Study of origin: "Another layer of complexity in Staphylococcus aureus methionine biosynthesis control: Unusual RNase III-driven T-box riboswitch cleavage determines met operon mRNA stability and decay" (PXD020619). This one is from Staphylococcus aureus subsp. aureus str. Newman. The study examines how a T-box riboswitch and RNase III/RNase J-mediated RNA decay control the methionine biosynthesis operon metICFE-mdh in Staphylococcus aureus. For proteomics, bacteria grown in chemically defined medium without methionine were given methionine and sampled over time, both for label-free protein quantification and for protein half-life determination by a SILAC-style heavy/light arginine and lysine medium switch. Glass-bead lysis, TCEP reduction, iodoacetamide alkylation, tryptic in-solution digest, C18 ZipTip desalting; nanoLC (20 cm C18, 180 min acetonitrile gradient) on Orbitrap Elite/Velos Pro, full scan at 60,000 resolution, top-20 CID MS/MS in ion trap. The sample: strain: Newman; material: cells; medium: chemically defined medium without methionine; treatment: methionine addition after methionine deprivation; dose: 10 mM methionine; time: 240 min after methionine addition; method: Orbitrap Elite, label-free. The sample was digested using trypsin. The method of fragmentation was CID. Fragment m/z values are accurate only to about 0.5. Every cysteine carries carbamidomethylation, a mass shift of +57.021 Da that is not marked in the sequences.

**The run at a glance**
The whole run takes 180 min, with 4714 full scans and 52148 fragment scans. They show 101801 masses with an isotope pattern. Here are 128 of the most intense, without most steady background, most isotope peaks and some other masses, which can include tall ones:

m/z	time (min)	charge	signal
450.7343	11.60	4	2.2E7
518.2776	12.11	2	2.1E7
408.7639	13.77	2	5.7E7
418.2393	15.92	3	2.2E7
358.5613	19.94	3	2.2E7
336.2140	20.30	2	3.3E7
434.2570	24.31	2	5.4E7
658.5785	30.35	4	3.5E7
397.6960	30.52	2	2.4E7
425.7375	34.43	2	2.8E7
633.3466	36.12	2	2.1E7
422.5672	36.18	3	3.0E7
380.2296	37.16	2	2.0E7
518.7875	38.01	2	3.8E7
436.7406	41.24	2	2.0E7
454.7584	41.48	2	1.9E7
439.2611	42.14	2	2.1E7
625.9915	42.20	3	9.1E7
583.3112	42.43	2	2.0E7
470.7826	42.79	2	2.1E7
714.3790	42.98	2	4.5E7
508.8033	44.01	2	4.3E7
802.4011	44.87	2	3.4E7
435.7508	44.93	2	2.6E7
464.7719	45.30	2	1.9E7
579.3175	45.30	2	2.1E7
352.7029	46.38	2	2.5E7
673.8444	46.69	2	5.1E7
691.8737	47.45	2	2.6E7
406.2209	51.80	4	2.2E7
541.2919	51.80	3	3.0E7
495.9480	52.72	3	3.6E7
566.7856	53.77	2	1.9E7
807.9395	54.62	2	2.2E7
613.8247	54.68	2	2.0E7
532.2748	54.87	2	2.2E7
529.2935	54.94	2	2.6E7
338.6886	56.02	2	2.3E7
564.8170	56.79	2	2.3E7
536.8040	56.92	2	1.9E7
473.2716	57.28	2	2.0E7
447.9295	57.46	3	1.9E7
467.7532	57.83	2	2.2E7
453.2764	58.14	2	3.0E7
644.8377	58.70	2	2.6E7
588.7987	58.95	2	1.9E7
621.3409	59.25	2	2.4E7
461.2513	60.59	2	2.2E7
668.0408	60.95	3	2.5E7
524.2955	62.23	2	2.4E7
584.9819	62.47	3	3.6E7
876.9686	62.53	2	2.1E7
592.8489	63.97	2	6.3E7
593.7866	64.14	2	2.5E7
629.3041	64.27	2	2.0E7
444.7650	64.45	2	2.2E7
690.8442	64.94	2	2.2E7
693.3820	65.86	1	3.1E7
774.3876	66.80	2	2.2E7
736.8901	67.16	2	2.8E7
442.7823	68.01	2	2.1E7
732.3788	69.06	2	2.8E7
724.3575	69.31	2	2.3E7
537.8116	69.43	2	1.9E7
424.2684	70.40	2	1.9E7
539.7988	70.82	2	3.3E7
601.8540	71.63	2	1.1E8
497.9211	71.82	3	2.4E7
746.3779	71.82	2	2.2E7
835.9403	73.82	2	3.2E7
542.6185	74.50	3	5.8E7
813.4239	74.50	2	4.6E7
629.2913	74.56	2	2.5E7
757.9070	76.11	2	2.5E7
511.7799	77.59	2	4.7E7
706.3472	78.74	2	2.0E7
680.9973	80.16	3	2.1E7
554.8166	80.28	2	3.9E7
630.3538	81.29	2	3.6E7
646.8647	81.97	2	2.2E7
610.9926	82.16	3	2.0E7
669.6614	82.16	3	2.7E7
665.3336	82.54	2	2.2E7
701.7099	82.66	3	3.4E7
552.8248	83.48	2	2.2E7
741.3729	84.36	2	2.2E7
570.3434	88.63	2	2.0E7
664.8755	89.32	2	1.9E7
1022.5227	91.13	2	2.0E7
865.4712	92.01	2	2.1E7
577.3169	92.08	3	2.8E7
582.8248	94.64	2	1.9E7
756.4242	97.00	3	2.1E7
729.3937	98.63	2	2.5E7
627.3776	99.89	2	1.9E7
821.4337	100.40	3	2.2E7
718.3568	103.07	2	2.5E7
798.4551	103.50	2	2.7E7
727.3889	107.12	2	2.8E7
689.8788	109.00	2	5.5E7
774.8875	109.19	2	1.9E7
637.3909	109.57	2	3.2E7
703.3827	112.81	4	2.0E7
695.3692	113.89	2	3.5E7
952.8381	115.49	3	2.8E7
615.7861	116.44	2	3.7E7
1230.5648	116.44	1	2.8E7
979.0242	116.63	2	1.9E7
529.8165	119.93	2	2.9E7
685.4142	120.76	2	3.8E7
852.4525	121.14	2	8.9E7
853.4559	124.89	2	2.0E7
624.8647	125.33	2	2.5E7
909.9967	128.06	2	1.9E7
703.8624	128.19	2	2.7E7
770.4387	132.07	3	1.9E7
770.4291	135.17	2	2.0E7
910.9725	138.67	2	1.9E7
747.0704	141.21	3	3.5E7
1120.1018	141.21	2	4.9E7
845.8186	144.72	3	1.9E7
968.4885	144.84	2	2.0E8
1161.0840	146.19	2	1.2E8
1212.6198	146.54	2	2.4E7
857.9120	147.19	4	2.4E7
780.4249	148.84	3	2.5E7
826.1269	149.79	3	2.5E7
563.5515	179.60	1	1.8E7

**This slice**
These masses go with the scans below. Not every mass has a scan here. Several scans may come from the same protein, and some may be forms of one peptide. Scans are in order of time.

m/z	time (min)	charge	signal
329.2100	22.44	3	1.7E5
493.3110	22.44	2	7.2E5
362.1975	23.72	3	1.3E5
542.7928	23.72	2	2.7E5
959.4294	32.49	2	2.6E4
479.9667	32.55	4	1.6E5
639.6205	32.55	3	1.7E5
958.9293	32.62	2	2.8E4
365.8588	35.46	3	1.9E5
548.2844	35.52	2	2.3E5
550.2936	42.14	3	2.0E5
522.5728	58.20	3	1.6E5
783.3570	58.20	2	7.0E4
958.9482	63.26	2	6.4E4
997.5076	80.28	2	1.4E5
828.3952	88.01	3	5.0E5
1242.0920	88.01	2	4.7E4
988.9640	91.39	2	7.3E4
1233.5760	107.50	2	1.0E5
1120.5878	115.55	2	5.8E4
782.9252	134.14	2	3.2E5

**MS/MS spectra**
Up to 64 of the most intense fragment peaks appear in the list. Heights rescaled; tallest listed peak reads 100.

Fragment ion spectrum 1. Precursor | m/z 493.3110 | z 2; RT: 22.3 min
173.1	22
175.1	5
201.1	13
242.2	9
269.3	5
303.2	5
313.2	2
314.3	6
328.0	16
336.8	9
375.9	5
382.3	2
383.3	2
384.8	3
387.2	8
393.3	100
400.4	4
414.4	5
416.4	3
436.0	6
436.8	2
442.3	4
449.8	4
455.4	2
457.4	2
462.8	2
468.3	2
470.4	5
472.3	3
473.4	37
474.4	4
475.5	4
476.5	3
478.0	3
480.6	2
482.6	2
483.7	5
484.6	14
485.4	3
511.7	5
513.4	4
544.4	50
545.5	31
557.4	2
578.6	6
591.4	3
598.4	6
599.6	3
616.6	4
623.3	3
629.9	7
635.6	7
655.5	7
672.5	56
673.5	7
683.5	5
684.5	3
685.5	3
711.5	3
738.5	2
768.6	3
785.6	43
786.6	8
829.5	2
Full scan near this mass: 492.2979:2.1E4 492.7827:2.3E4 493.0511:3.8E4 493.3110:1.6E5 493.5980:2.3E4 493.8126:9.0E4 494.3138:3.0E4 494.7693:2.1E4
Leading candidate: SIIQAGIKR
Reliability: almost certain, 99%
Other possibilities: none
Interpreted peaks:
y7^2	393.3
y6	672.5
y5	544.4
y7	785.6
y4	473.4
a2	173.1
parent-H2O^2	484.6
b2	201.1
y6^2	336.8
y7 13C	786.6
y6 13C	673.5
b3	314.3
y2	303.2
y1	175.1
b7	683.5
b5	513.4
y4 13C	474.4
b4	442.3
y3	416.4

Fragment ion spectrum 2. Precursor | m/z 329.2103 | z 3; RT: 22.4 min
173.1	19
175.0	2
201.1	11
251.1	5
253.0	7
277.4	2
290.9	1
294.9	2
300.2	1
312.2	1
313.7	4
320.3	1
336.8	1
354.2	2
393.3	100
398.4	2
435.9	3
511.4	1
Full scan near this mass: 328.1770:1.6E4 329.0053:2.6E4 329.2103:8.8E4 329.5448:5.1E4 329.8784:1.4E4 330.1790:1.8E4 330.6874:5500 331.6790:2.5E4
Leading candidate: SIIQAGIKR
Reliability: highly likely, 90%
Other possibilities: none
Interpreted peaks:
y7^2	393.3
a2	173.1
b2	201.1

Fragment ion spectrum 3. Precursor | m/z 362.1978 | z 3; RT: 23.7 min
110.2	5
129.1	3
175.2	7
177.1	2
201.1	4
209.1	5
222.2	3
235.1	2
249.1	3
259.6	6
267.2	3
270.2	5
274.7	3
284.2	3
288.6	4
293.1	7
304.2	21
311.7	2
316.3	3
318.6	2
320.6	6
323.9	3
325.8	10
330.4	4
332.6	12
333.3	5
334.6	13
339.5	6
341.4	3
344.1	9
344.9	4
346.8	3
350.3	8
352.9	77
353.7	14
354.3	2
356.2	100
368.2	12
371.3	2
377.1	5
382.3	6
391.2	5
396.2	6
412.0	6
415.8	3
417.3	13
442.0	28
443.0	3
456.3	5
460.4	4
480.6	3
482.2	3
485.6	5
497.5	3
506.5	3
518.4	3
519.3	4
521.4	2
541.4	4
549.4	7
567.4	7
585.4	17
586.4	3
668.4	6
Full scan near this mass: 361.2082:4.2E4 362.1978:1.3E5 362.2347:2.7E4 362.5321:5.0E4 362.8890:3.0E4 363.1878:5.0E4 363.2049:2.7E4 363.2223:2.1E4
Leading candidate: FKGAYTIER
Reliability: almost certain, 98%
Other possibilities: none
Interpreted peaks:
parent-H2O^3	356.2
y2	304.2
b6^2	334.6
y3	417.3
b6-H2O^2	325.8
b5	567.4
y1	175.2
b6	668.4
y4	518.4

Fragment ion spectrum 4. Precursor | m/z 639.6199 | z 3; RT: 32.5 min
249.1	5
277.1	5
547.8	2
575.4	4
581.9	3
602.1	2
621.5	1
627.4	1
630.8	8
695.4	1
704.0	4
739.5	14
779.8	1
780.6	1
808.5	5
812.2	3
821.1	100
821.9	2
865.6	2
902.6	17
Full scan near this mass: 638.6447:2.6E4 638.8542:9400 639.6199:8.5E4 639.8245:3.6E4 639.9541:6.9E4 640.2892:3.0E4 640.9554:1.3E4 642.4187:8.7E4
Leading candidate: IYYAEDYHNHEYATK
Reliability: highly likely, 90%
Other possibilities: none
Interpreted peaks:
y13^2	821.1
y14^2	902.6
y12^2	739.5
a2	249.1
b2	277.1
y11^2	704.0
y9^2	581.9
y13^3	547.8
y14^3	602.1

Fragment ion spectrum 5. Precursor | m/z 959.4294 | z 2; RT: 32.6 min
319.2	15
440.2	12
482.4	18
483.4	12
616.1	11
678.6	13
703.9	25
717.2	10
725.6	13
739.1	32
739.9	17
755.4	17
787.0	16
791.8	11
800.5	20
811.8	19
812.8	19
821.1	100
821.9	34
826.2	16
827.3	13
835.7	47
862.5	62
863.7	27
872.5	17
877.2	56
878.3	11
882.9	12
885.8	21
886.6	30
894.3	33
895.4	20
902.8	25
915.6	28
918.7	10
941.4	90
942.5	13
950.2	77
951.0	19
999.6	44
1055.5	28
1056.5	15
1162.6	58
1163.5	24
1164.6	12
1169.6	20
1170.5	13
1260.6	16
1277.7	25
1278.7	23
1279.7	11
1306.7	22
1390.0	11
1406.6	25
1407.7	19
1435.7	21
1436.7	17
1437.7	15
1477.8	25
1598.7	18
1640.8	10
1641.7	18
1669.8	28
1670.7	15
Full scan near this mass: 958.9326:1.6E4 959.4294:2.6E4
Leading candidate: IYYAEDYHNHEYATK selected as M+1
Reliability: almost certain, 99%
Other possibilities: none
Interpreted peaks:
y13^2	821.1
parent-H2O^2	950.2
y7	862.5
y9	1162.6
b13^2	835.7
y8	999.6
b13	1669.8
b8	1055.5
y12	1477.8
y11^2	703.9
y10	1277.7
y11	1406.6
y9 13C	1163.5
y10 13C	1278.7
b10	1306.7
b11	1435.7
b9	1169.6
y11 13C	1407.7
y4	482.4
b12	1598.7
b6	755.4
b11 13C	1436.7
b8 13C	1056.5
y3	319.2
b13 13C	1670.7
b9 13C	1170.5
b3	440.2
y13	1640.8

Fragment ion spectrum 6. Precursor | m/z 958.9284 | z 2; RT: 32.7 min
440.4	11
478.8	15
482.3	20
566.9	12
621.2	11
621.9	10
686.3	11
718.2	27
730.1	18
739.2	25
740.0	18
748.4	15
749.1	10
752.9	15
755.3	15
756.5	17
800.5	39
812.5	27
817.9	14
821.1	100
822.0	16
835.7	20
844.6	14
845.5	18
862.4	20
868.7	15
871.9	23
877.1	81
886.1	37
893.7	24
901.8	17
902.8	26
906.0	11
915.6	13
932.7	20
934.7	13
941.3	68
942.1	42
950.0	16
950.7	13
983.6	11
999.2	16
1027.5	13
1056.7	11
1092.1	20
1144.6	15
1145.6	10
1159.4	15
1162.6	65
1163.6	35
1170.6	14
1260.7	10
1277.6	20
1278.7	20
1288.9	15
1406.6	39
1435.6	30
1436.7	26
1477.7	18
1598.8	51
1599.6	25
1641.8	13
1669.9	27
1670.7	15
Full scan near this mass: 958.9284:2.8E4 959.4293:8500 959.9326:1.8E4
Leading candidate: IYYAEDYHNHEYATK
Reliability: almost certain, 99%
Other possibilities: none
Interpreted peaks:
y13^2	821.1
y9	1162.6
b12	1598.8
y11	1406.6
b14^2	886.1
y9 13C	1163.6
b11	1435.6
b11 13C	1436.7
b12 13C	1599.6
y7	862.4
y10	1277.6
y4	482.3
y7-NH3	845.5
y12	1477.7
parent-H2O^2	950.0
b6	755.3
y6	748.4
y9-H2O	1144.6
a8	1027.5
b3	440.4
y9-H2O 13C	1145.6

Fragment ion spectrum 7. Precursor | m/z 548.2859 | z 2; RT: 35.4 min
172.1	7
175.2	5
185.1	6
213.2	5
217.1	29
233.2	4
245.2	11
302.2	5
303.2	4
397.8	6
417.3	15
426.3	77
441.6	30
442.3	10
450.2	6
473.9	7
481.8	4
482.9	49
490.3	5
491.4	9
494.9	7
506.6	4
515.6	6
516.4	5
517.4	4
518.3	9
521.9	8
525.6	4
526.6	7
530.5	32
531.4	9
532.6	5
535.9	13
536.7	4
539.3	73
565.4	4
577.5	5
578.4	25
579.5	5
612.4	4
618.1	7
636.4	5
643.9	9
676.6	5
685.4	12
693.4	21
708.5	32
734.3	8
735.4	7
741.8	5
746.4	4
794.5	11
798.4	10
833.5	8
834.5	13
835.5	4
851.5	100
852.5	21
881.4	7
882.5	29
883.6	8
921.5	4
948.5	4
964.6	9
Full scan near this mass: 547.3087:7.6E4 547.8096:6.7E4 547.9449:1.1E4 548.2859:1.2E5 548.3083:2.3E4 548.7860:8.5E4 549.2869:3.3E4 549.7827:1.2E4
Leading candidate: MLGTDQFKR
Reliability: almost certain, 99%
Other possibilities: none
Interpreted peaks:
y7	851.5
y7^2	426.3
parent-H2O^2	539.3
y8^2	482.9
a2	217.1
y4	578.4
y5	693.4
y7 13C	852.5
y7-H2O^2	417.3
y7-NH3	834.5
b2	245.2
y6	794.5
y8	964.6
b5	518.3
y7-H2O	833.5
y3	450.2
y6^2	397.8
y4 13C	579.5
a5	490.3
y1	175.2
b3	302.2
b8	921.5
y2	303.2
y7-NH3 13C	835.5

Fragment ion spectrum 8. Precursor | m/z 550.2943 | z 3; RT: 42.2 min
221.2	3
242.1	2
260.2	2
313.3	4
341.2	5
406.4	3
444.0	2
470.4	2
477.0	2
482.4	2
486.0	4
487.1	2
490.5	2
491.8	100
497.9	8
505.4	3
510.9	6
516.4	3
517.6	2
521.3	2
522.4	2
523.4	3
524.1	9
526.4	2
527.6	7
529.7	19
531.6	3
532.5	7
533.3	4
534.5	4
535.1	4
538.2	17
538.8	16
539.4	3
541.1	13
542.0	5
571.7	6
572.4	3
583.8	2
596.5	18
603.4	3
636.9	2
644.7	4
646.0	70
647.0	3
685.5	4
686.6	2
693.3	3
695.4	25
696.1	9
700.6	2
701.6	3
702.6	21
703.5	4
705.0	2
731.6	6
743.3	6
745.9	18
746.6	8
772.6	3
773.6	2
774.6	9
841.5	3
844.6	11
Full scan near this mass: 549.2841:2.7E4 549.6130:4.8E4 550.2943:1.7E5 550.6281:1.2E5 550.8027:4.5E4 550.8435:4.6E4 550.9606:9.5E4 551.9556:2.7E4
Leading candidate: TGTVVDLTHEGHGVVK
Reliability: almost certain, 99%
Other possibilities: none
Interpreted peaks:
y14-H2O^3	491.8
y12^2	646.0
y13^2	695.4
b14^2	702.6
y10-H2O^2	529.7
y6 or y11^2	596.5
y14^2	745.9
y10^2	538.8
y15^2	774.6
y14^3	497.9
y5	539.4
b3	260.2

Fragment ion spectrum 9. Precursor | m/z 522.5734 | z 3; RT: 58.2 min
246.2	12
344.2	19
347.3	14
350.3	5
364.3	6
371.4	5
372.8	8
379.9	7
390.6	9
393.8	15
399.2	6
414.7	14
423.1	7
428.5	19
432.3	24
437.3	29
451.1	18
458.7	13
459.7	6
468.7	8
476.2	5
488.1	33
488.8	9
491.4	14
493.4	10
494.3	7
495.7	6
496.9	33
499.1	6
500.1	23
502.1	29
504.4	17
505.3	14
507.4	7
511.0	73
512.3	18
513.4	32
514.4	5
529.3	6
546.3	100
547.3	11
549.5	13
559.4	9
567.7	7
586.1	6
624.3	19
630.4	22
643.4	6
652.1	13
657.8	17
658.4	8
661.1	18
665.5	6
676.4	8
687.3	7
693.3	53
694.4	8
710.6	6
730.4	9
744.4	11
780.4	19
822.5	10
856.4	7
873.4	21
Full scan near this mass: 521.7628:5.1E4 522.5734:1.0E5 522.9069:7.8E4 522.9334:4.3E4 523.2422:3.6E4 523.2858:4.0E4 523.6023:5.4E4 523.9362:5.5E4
Leading candidate: FDHVMNEFNGEVK
Reliability: almost certain, 99%
Other possibilities: none
Interpreted peaks:
y5	546.3
b8^2	511.0
y6	693.3
b7^2	437.3
y4	432.3
b5	630.4
b7	873.4
b11^2	661.1
y6^2	347.3
y2	246.2
b6	744.4
y5 13C	547.3
y7	822.5
b6^2	372.8
y6 13C	694.4
y8^2	468.7
b9^2	567.7
y5-NH3	529.3
b4	499.1

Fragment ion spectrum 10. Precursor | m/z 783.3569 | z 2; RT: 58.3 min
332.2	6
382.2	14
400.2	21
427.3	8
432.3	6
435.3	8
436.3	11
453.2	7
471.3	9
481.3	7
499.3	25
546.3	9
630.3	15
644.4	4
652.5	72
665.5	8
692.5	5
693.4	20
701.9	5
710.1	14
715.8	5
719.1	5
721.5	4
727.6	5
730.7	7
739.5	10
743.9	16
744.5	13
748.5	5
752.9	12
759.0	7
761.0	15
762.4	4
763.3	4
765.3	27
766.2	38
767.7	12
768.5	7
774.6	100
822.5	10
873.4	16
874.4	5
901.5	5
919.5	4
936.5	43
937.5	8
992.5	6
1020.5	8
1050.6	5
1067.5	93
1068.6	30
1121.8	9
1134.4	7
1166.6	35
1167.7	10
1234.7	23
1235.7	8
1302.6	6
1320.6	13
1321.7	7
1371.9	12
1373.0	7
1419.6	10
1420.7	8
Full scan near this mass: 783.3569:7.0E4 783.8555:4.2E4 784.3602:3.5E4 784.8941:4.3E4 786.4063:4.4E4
The same neutral mass as scan 9, at another charge and at about the same time. The peaks in common include scan 9's b4, b5, b7, y4, y5, y6 and y7.
Leading candidate: FDHVMNEFNGEVK
Reliability: almost certain, 99%
Other possibilities: none
Interpreted peaks:
parent-H2O^2	774.6
y9	1067.5
y11^2	652.5
y8	936.5
y10	1166.6
y9 13C	1068.6
b4	499.3
b3	400.2
y6	693.4
b7	873.4
b5	630.3
y12^2	710.1
b3-H2O	382.2
b11	1320.6
y10 13C	1167.7
b12	1419.6
y7	822.5
y5	546.3
a4	471.3
b8	1020.5
b12 13C	1420.7
y8 13C	937.5
b4-H2O	481.3
b11 13C	1321.7
b9	1134.4
a8	992.5
y4	432.3
b11-H2O	1302.6
b7 13C	874.4
y9-NH3	1050.6
y8-NH3	919.5

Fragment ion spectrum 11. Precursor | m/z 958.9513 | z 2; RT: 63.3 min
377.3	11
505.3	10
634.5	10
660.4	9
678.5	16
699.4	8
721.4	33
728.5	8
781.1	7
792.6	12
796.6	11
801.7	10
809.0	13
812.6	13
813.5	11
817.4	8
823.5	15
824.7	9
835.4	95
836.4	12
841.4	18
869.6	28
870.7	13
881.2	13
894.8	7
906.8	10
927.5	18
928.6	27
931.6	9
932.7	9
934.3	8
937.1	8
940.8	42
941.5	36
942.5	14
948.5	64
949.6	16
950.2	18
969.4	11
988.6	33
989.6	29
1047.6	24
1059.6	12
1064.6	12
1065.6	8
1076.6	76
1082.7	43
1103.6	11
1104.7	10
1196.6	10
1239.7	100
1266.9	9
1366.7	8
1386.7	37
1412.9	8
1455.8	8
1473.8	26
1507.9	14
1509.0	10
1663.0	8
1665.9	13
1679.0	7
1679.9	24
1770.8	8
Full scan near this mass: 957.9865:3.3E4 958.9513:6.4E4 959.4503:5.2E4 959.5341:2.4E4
Leading candidate: ISDQSFYQINSEQTEK
Reliability: almost certain, 99%
Other possibilities: none
Interpreted peaks:
y10	1239.7
y7	835.4
y9	1076.6
y8	948.5
b9	1082.7
y11	1386.7
a8	941.5
y6	721.4
y12	1473.8
b7	841.4
parent-H2O^2	950.2
y8 13C	949.6
b6	678.5
b7-H2O	823.5
y9-NH3	1059.6
y7 13C	836.4
b9-H2O	1064.6
y13-H2O^2	792.6
b8	969.4
y3	377.3
y4	505.3
y5	634.5
y13^2	801.7
b10	1196.6
b6-H2O	660.4
b7-H2O 13C	824.7
b15	1770.8
y12-H2O^2	728.5
y7-H2O	817.4
y12-H2O	1455.8

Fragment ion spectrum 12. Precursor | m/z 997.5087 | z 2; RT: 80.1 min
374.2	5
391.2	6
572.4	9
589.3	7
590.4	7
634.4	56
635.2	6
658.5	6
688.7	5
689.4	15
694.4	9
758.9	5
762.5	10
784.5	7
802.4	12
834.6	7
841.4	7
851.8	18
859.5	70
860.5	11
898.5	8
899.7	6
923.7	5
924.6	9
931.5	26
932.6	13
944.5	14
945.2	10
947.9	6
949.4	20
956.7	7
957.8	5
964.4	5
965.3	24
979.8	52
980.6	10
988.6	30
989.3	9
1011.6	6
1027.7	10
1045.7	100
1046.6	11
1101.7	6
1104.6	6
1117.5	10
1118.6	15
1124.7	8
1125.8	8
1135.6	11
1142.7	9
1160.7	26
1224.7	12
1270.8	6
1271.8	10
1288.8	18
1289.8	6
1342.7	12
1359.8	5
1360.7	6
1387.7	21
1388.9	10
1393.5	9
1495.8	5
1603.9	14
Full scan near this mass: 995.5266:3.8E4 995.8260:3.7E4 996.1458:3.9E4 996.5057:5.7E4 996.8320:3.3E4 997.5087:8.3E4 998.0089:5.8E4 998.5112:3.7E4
Leading candidate: QYVSEVQDWPKPGVSFK
Reliability: almost certain, 99%
Other possibilities: none
Interpreted peaks:
y9	1045.7
y8	859.5
y6	634.4
parent-H2O^2	988.6
y10	1160.7
b8-H2O	931.5
y12	1387.7
b8	949.4
y11	1288.8
b6-NH3	689.4
y14	1603.9
b8-H2O 13C	932.6
y14^2	802.4
b11-H2O	1342.7
b9	1135.6
y8 13C	860.5
y9 13C	1046.6
b9-H2O	1117.5
y12 13C	1388.9
y7	762.5
y11-NH3	1271.8
y12^2	694.4
b16^2 or y16-H2O^2	924.6
y10-H2O	1142.7
b5-H2O	589.3
b7	834.6
y11 13C	1289.8
b3	391.2
b11	1360.7
y11-H2O	1270.8
y6 13C	635.2
b3-NH3	374.2
y13^2	758.9

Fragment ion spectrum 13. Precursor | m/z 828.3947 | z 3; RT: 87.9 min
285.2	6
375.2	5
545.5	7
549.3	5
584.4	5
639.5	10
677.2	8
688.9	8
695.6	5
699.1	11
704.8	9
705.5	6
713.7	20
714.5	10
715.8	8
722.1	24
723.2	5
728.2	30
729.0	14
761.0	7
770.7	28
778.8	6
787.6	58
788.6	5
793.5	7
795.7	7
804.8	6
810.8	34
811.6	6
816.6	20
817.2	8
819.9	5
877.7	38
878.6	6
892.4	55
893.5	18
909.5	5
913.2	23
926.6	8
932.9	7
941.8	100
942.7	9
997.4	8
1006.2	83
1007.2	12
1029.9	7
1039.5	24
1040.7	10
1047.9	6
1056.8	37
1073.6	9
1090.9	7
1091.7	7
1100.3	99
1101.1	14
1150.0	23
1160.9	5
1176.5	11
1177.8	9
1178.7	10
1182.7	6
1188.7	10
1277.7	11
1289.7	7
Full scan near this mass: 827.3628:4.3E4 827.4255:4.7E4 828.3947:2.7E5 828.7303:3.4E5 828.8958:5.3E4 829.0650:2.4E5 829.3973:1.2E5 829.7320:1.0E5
Leading candidate: QGVSTEGATIYVTHFPCLNCTK
Reliability: almost certain, 99%
Other possibilities: none
Interpreted peaks:
y16^2	941.8
y19^2	1100.3
y17^2	1006.2
b15-H2O^2	787.6
y7	892.4
y14^2	877.7
y18^2	1056.8
y12^2	770.7
y8	1039.5
y20^2	1150.0
y15^2	913.2
y7 13C	893.5
y9	1176.5
y10	1277.7
y10^2	639.5
y8 13C	1040.7
y18^3	704.8
y11^2	688.9
b13-H2O	1289.7
b3	285.2
b6-H2O	584.4

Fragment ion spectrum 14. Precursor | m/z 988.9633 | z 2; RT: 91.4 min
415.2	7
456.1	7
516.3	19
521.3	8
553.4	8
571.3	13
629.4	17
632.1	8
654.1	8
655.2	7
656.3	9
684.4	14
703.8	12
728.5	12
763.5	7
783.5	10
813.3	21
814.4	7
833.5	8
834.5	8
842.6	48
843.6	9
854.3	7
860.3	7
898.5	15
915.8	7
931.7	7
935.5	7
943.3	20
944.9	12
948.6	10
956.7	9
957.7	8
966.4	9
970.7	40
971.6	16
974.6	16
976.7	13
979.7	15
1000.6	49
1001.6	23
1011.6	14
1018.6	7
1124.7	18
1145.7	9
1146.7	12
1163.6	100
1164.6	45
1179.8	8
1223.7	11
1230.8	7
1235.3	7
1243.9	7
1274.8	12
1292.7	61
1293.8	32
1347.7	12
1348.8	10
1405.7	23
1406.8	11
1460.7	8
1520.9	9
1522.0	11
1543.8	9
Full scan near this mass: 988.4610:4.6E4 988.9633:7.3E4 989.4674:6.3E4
Leading candidate: YEYDLEYGTNVLTMHK selected as M+1
Reliability: almost certain, 99%
Other possibilities: none
Interpreted peaks:
y10	1163.6
y11	1292.7
y9	1000.6
y7 or y14^2	842.6
y10 13C	1164.6
y11 13C	1293.8
y9 13C	1001.6
y12	1405.7
b6	813.3
y4	516.3
y5	629.4
parent-H2O^2	979.7
b5	684.4
b4	571.3
y6	728.5
y10-NH3	1146.7
b11	1347.7
y12 13C	1406.8
b11 13C	1348.8
y13	1520.9
a5	656.3
b12	1460.7
b4-H2O	553.4
y14-H2O^2	833.5
b3	456.1
b6 13C	814.4
y3	415.2

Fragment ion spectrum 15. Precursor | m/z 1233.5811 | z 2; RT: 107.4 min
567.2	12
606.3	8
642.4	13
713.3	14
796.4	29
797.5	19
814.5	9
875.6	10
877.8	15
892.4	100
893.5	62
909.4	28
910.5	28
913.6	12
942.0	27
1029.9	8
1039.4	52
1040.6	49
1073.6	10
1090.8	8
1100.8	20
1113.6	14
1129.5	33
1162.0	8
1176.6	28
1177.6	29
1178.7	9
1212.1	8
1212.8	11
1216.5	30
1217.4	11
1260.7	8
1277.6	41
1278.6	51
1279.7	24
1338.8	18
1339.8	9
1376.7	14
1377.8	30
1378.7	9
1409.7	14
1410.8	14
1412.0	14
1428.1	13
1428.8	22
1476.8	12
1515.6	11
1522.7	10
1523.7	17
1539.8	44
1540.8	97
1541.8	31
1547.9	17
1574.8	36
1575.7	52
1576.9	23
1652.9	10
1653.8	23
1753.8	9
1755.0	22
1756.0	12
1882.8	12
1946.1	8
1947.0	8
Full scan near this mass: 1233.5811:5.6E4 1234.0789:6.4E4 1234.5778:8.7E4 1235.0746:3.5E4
Relative to scan 13, this peptide measures about 17.01 Da lighter. Recurring here: that scan's y7, y8, y9 and y10.
Leading candidate: (pyro)-QGVSTEGATIYVTHFPCLNCTK
Reliability: almost certain, 99%
Other possibilities: none
Interpreted peaks:
y7	892.4
y7 13C	893.5
y8	1039.4
y12	1539.8
y10	1277.6
b15	1574.8
b9-H2O	796.4
y9	1176.6
b10-H2O	909.4
b16-H2O	1653.8
b14-H2O	1409.7
b8	713.3
b14-H2O 13C	1410.8
y11	1376.7
b7	642.4
b6-H2O	567.2
y13	1652.9
y12-NH3	1522.7
b11-NH3	1073.6
b9	814.5
y14	1753.8
b19^2	1029.9

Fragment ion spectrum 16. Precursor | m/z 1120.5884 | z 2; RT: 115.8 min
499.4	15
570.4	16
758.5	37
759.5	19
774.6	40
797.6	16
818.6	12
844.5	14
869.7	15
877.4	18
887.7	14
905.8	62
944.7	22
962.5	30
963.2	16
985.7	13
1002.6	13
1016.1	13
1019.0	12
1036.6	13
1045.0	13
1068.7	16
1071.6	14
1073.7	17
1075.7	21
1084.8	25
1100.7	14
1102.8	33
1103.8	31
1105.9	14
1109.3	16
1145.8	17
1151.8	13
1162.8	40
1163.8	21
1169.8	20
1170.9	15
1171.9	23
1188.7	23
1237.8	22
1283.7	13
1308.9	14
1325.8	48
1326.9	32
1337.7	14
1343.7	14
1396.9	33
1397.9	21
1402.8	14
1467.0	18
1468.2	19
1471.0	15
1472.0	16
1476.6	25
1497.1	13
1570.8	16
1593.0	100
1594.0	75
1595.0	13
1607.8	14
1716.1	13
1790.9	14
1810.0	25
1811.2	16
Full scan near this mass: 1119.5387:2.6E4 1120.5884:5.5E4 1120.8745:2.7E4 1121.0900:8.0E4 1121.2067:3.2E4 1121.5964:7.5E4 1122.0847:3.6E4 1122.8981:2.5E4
Leading candidate: GFIIGCPVAYSMGIGFAPVRK
Reliability: almost certain, 99%
Other possibilities: none
Interpreted peaks:
y15	1593.0
y15 13C	1594.0
y17^2	905.8
y12	1325.8
y7	774.6
y11	1162.8
y13	1396.9
y12 13C	1326.9
y17	1810.0
y9	944.7
y13 13C	1397.9
y11 13C	1163.8
y10	1075.7
y17 13C	1811.2
y5	570.4
y8-H2O	869.7
y4	499.4
y8	887.7
b8	844.5

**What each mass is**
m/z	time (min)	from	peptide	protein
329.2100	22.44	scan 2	SIIQAGIKR	comEB
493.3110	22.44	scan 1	SIIQAGIKR	comEB
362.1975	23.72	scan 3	FKGAYTIER	pth
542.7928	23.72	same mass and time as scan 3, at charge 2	FKGAYTIER	pth
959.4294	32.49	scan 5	IYYAEDYHNHEYATK selected as M+1	comEB
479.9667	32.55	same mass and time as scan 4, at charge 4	IYYAEDYHNHEYATK	comEB
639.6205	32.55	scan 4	IYYAEDYHNHEYATK	comEB
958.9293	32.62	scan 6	IYYAEDYHNHEYATK	comEB
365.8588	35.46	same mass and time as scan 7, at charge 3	MLGTDQFKR	pth
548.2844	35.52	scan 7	MLGTDQFKR	pth
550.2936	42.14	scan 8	TGTVVDLTHEGHGVVK	SAV1897
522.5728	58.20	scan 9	FDHVMNEFNGEVK	pth
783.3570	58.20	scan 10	FDHVMNEFNGEVK	pth
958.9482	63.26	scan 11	ISDQSFYQINSEQTEK	SAV1897
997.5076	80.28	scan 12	QYVSEVQDWPKPGVSFK	apt
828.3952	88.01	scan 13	QGVSTEGATIYVTHFPCLNCTK	comEB
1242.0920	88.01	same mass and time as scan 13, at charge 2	QGVSTEGATIYVTHFPCLNCTK	comEB
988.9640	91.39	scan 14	YEYDLEYGTNVLTMHK selected as M+1	apt
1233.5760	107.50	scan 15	(pyro)-QGVSTEGATIYVTHFPCLNCTK	comEB
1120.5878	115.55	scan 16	GFIIGCPVAYSMGIGFAPVRK	apt
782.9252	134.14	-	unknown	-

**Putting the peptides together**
- Scans 1, 2, 4, 5, 6, 13 and 15: 3 peptides of ComE operon protein 2 (comEB, A0A0H3K8F5). These scans cover residues 82-127 of its 153 residues.
- Scans 3, 7, 9 and 10: 3 peptides of Peptidyl-tRNA hydrolase (pth, A6QEF5). These scans cover residues 42-50, 120-128 and 178-190 of its 190 residues.
- Scans 8 and 11: 2 peptides of Uncharacterized RNA methyltransferase SAV1897 (SAV1897, Q99SY9). These scans cover residues 11-26 and 279-294 of its 453 residues.
- Scans 12, 14 and 16: 3 peptides of Adenine phosphoribosyltransferase (apt, A6QHH7). These scans cover residues 5-21, 59-79 and 90-105 of its 172 residues.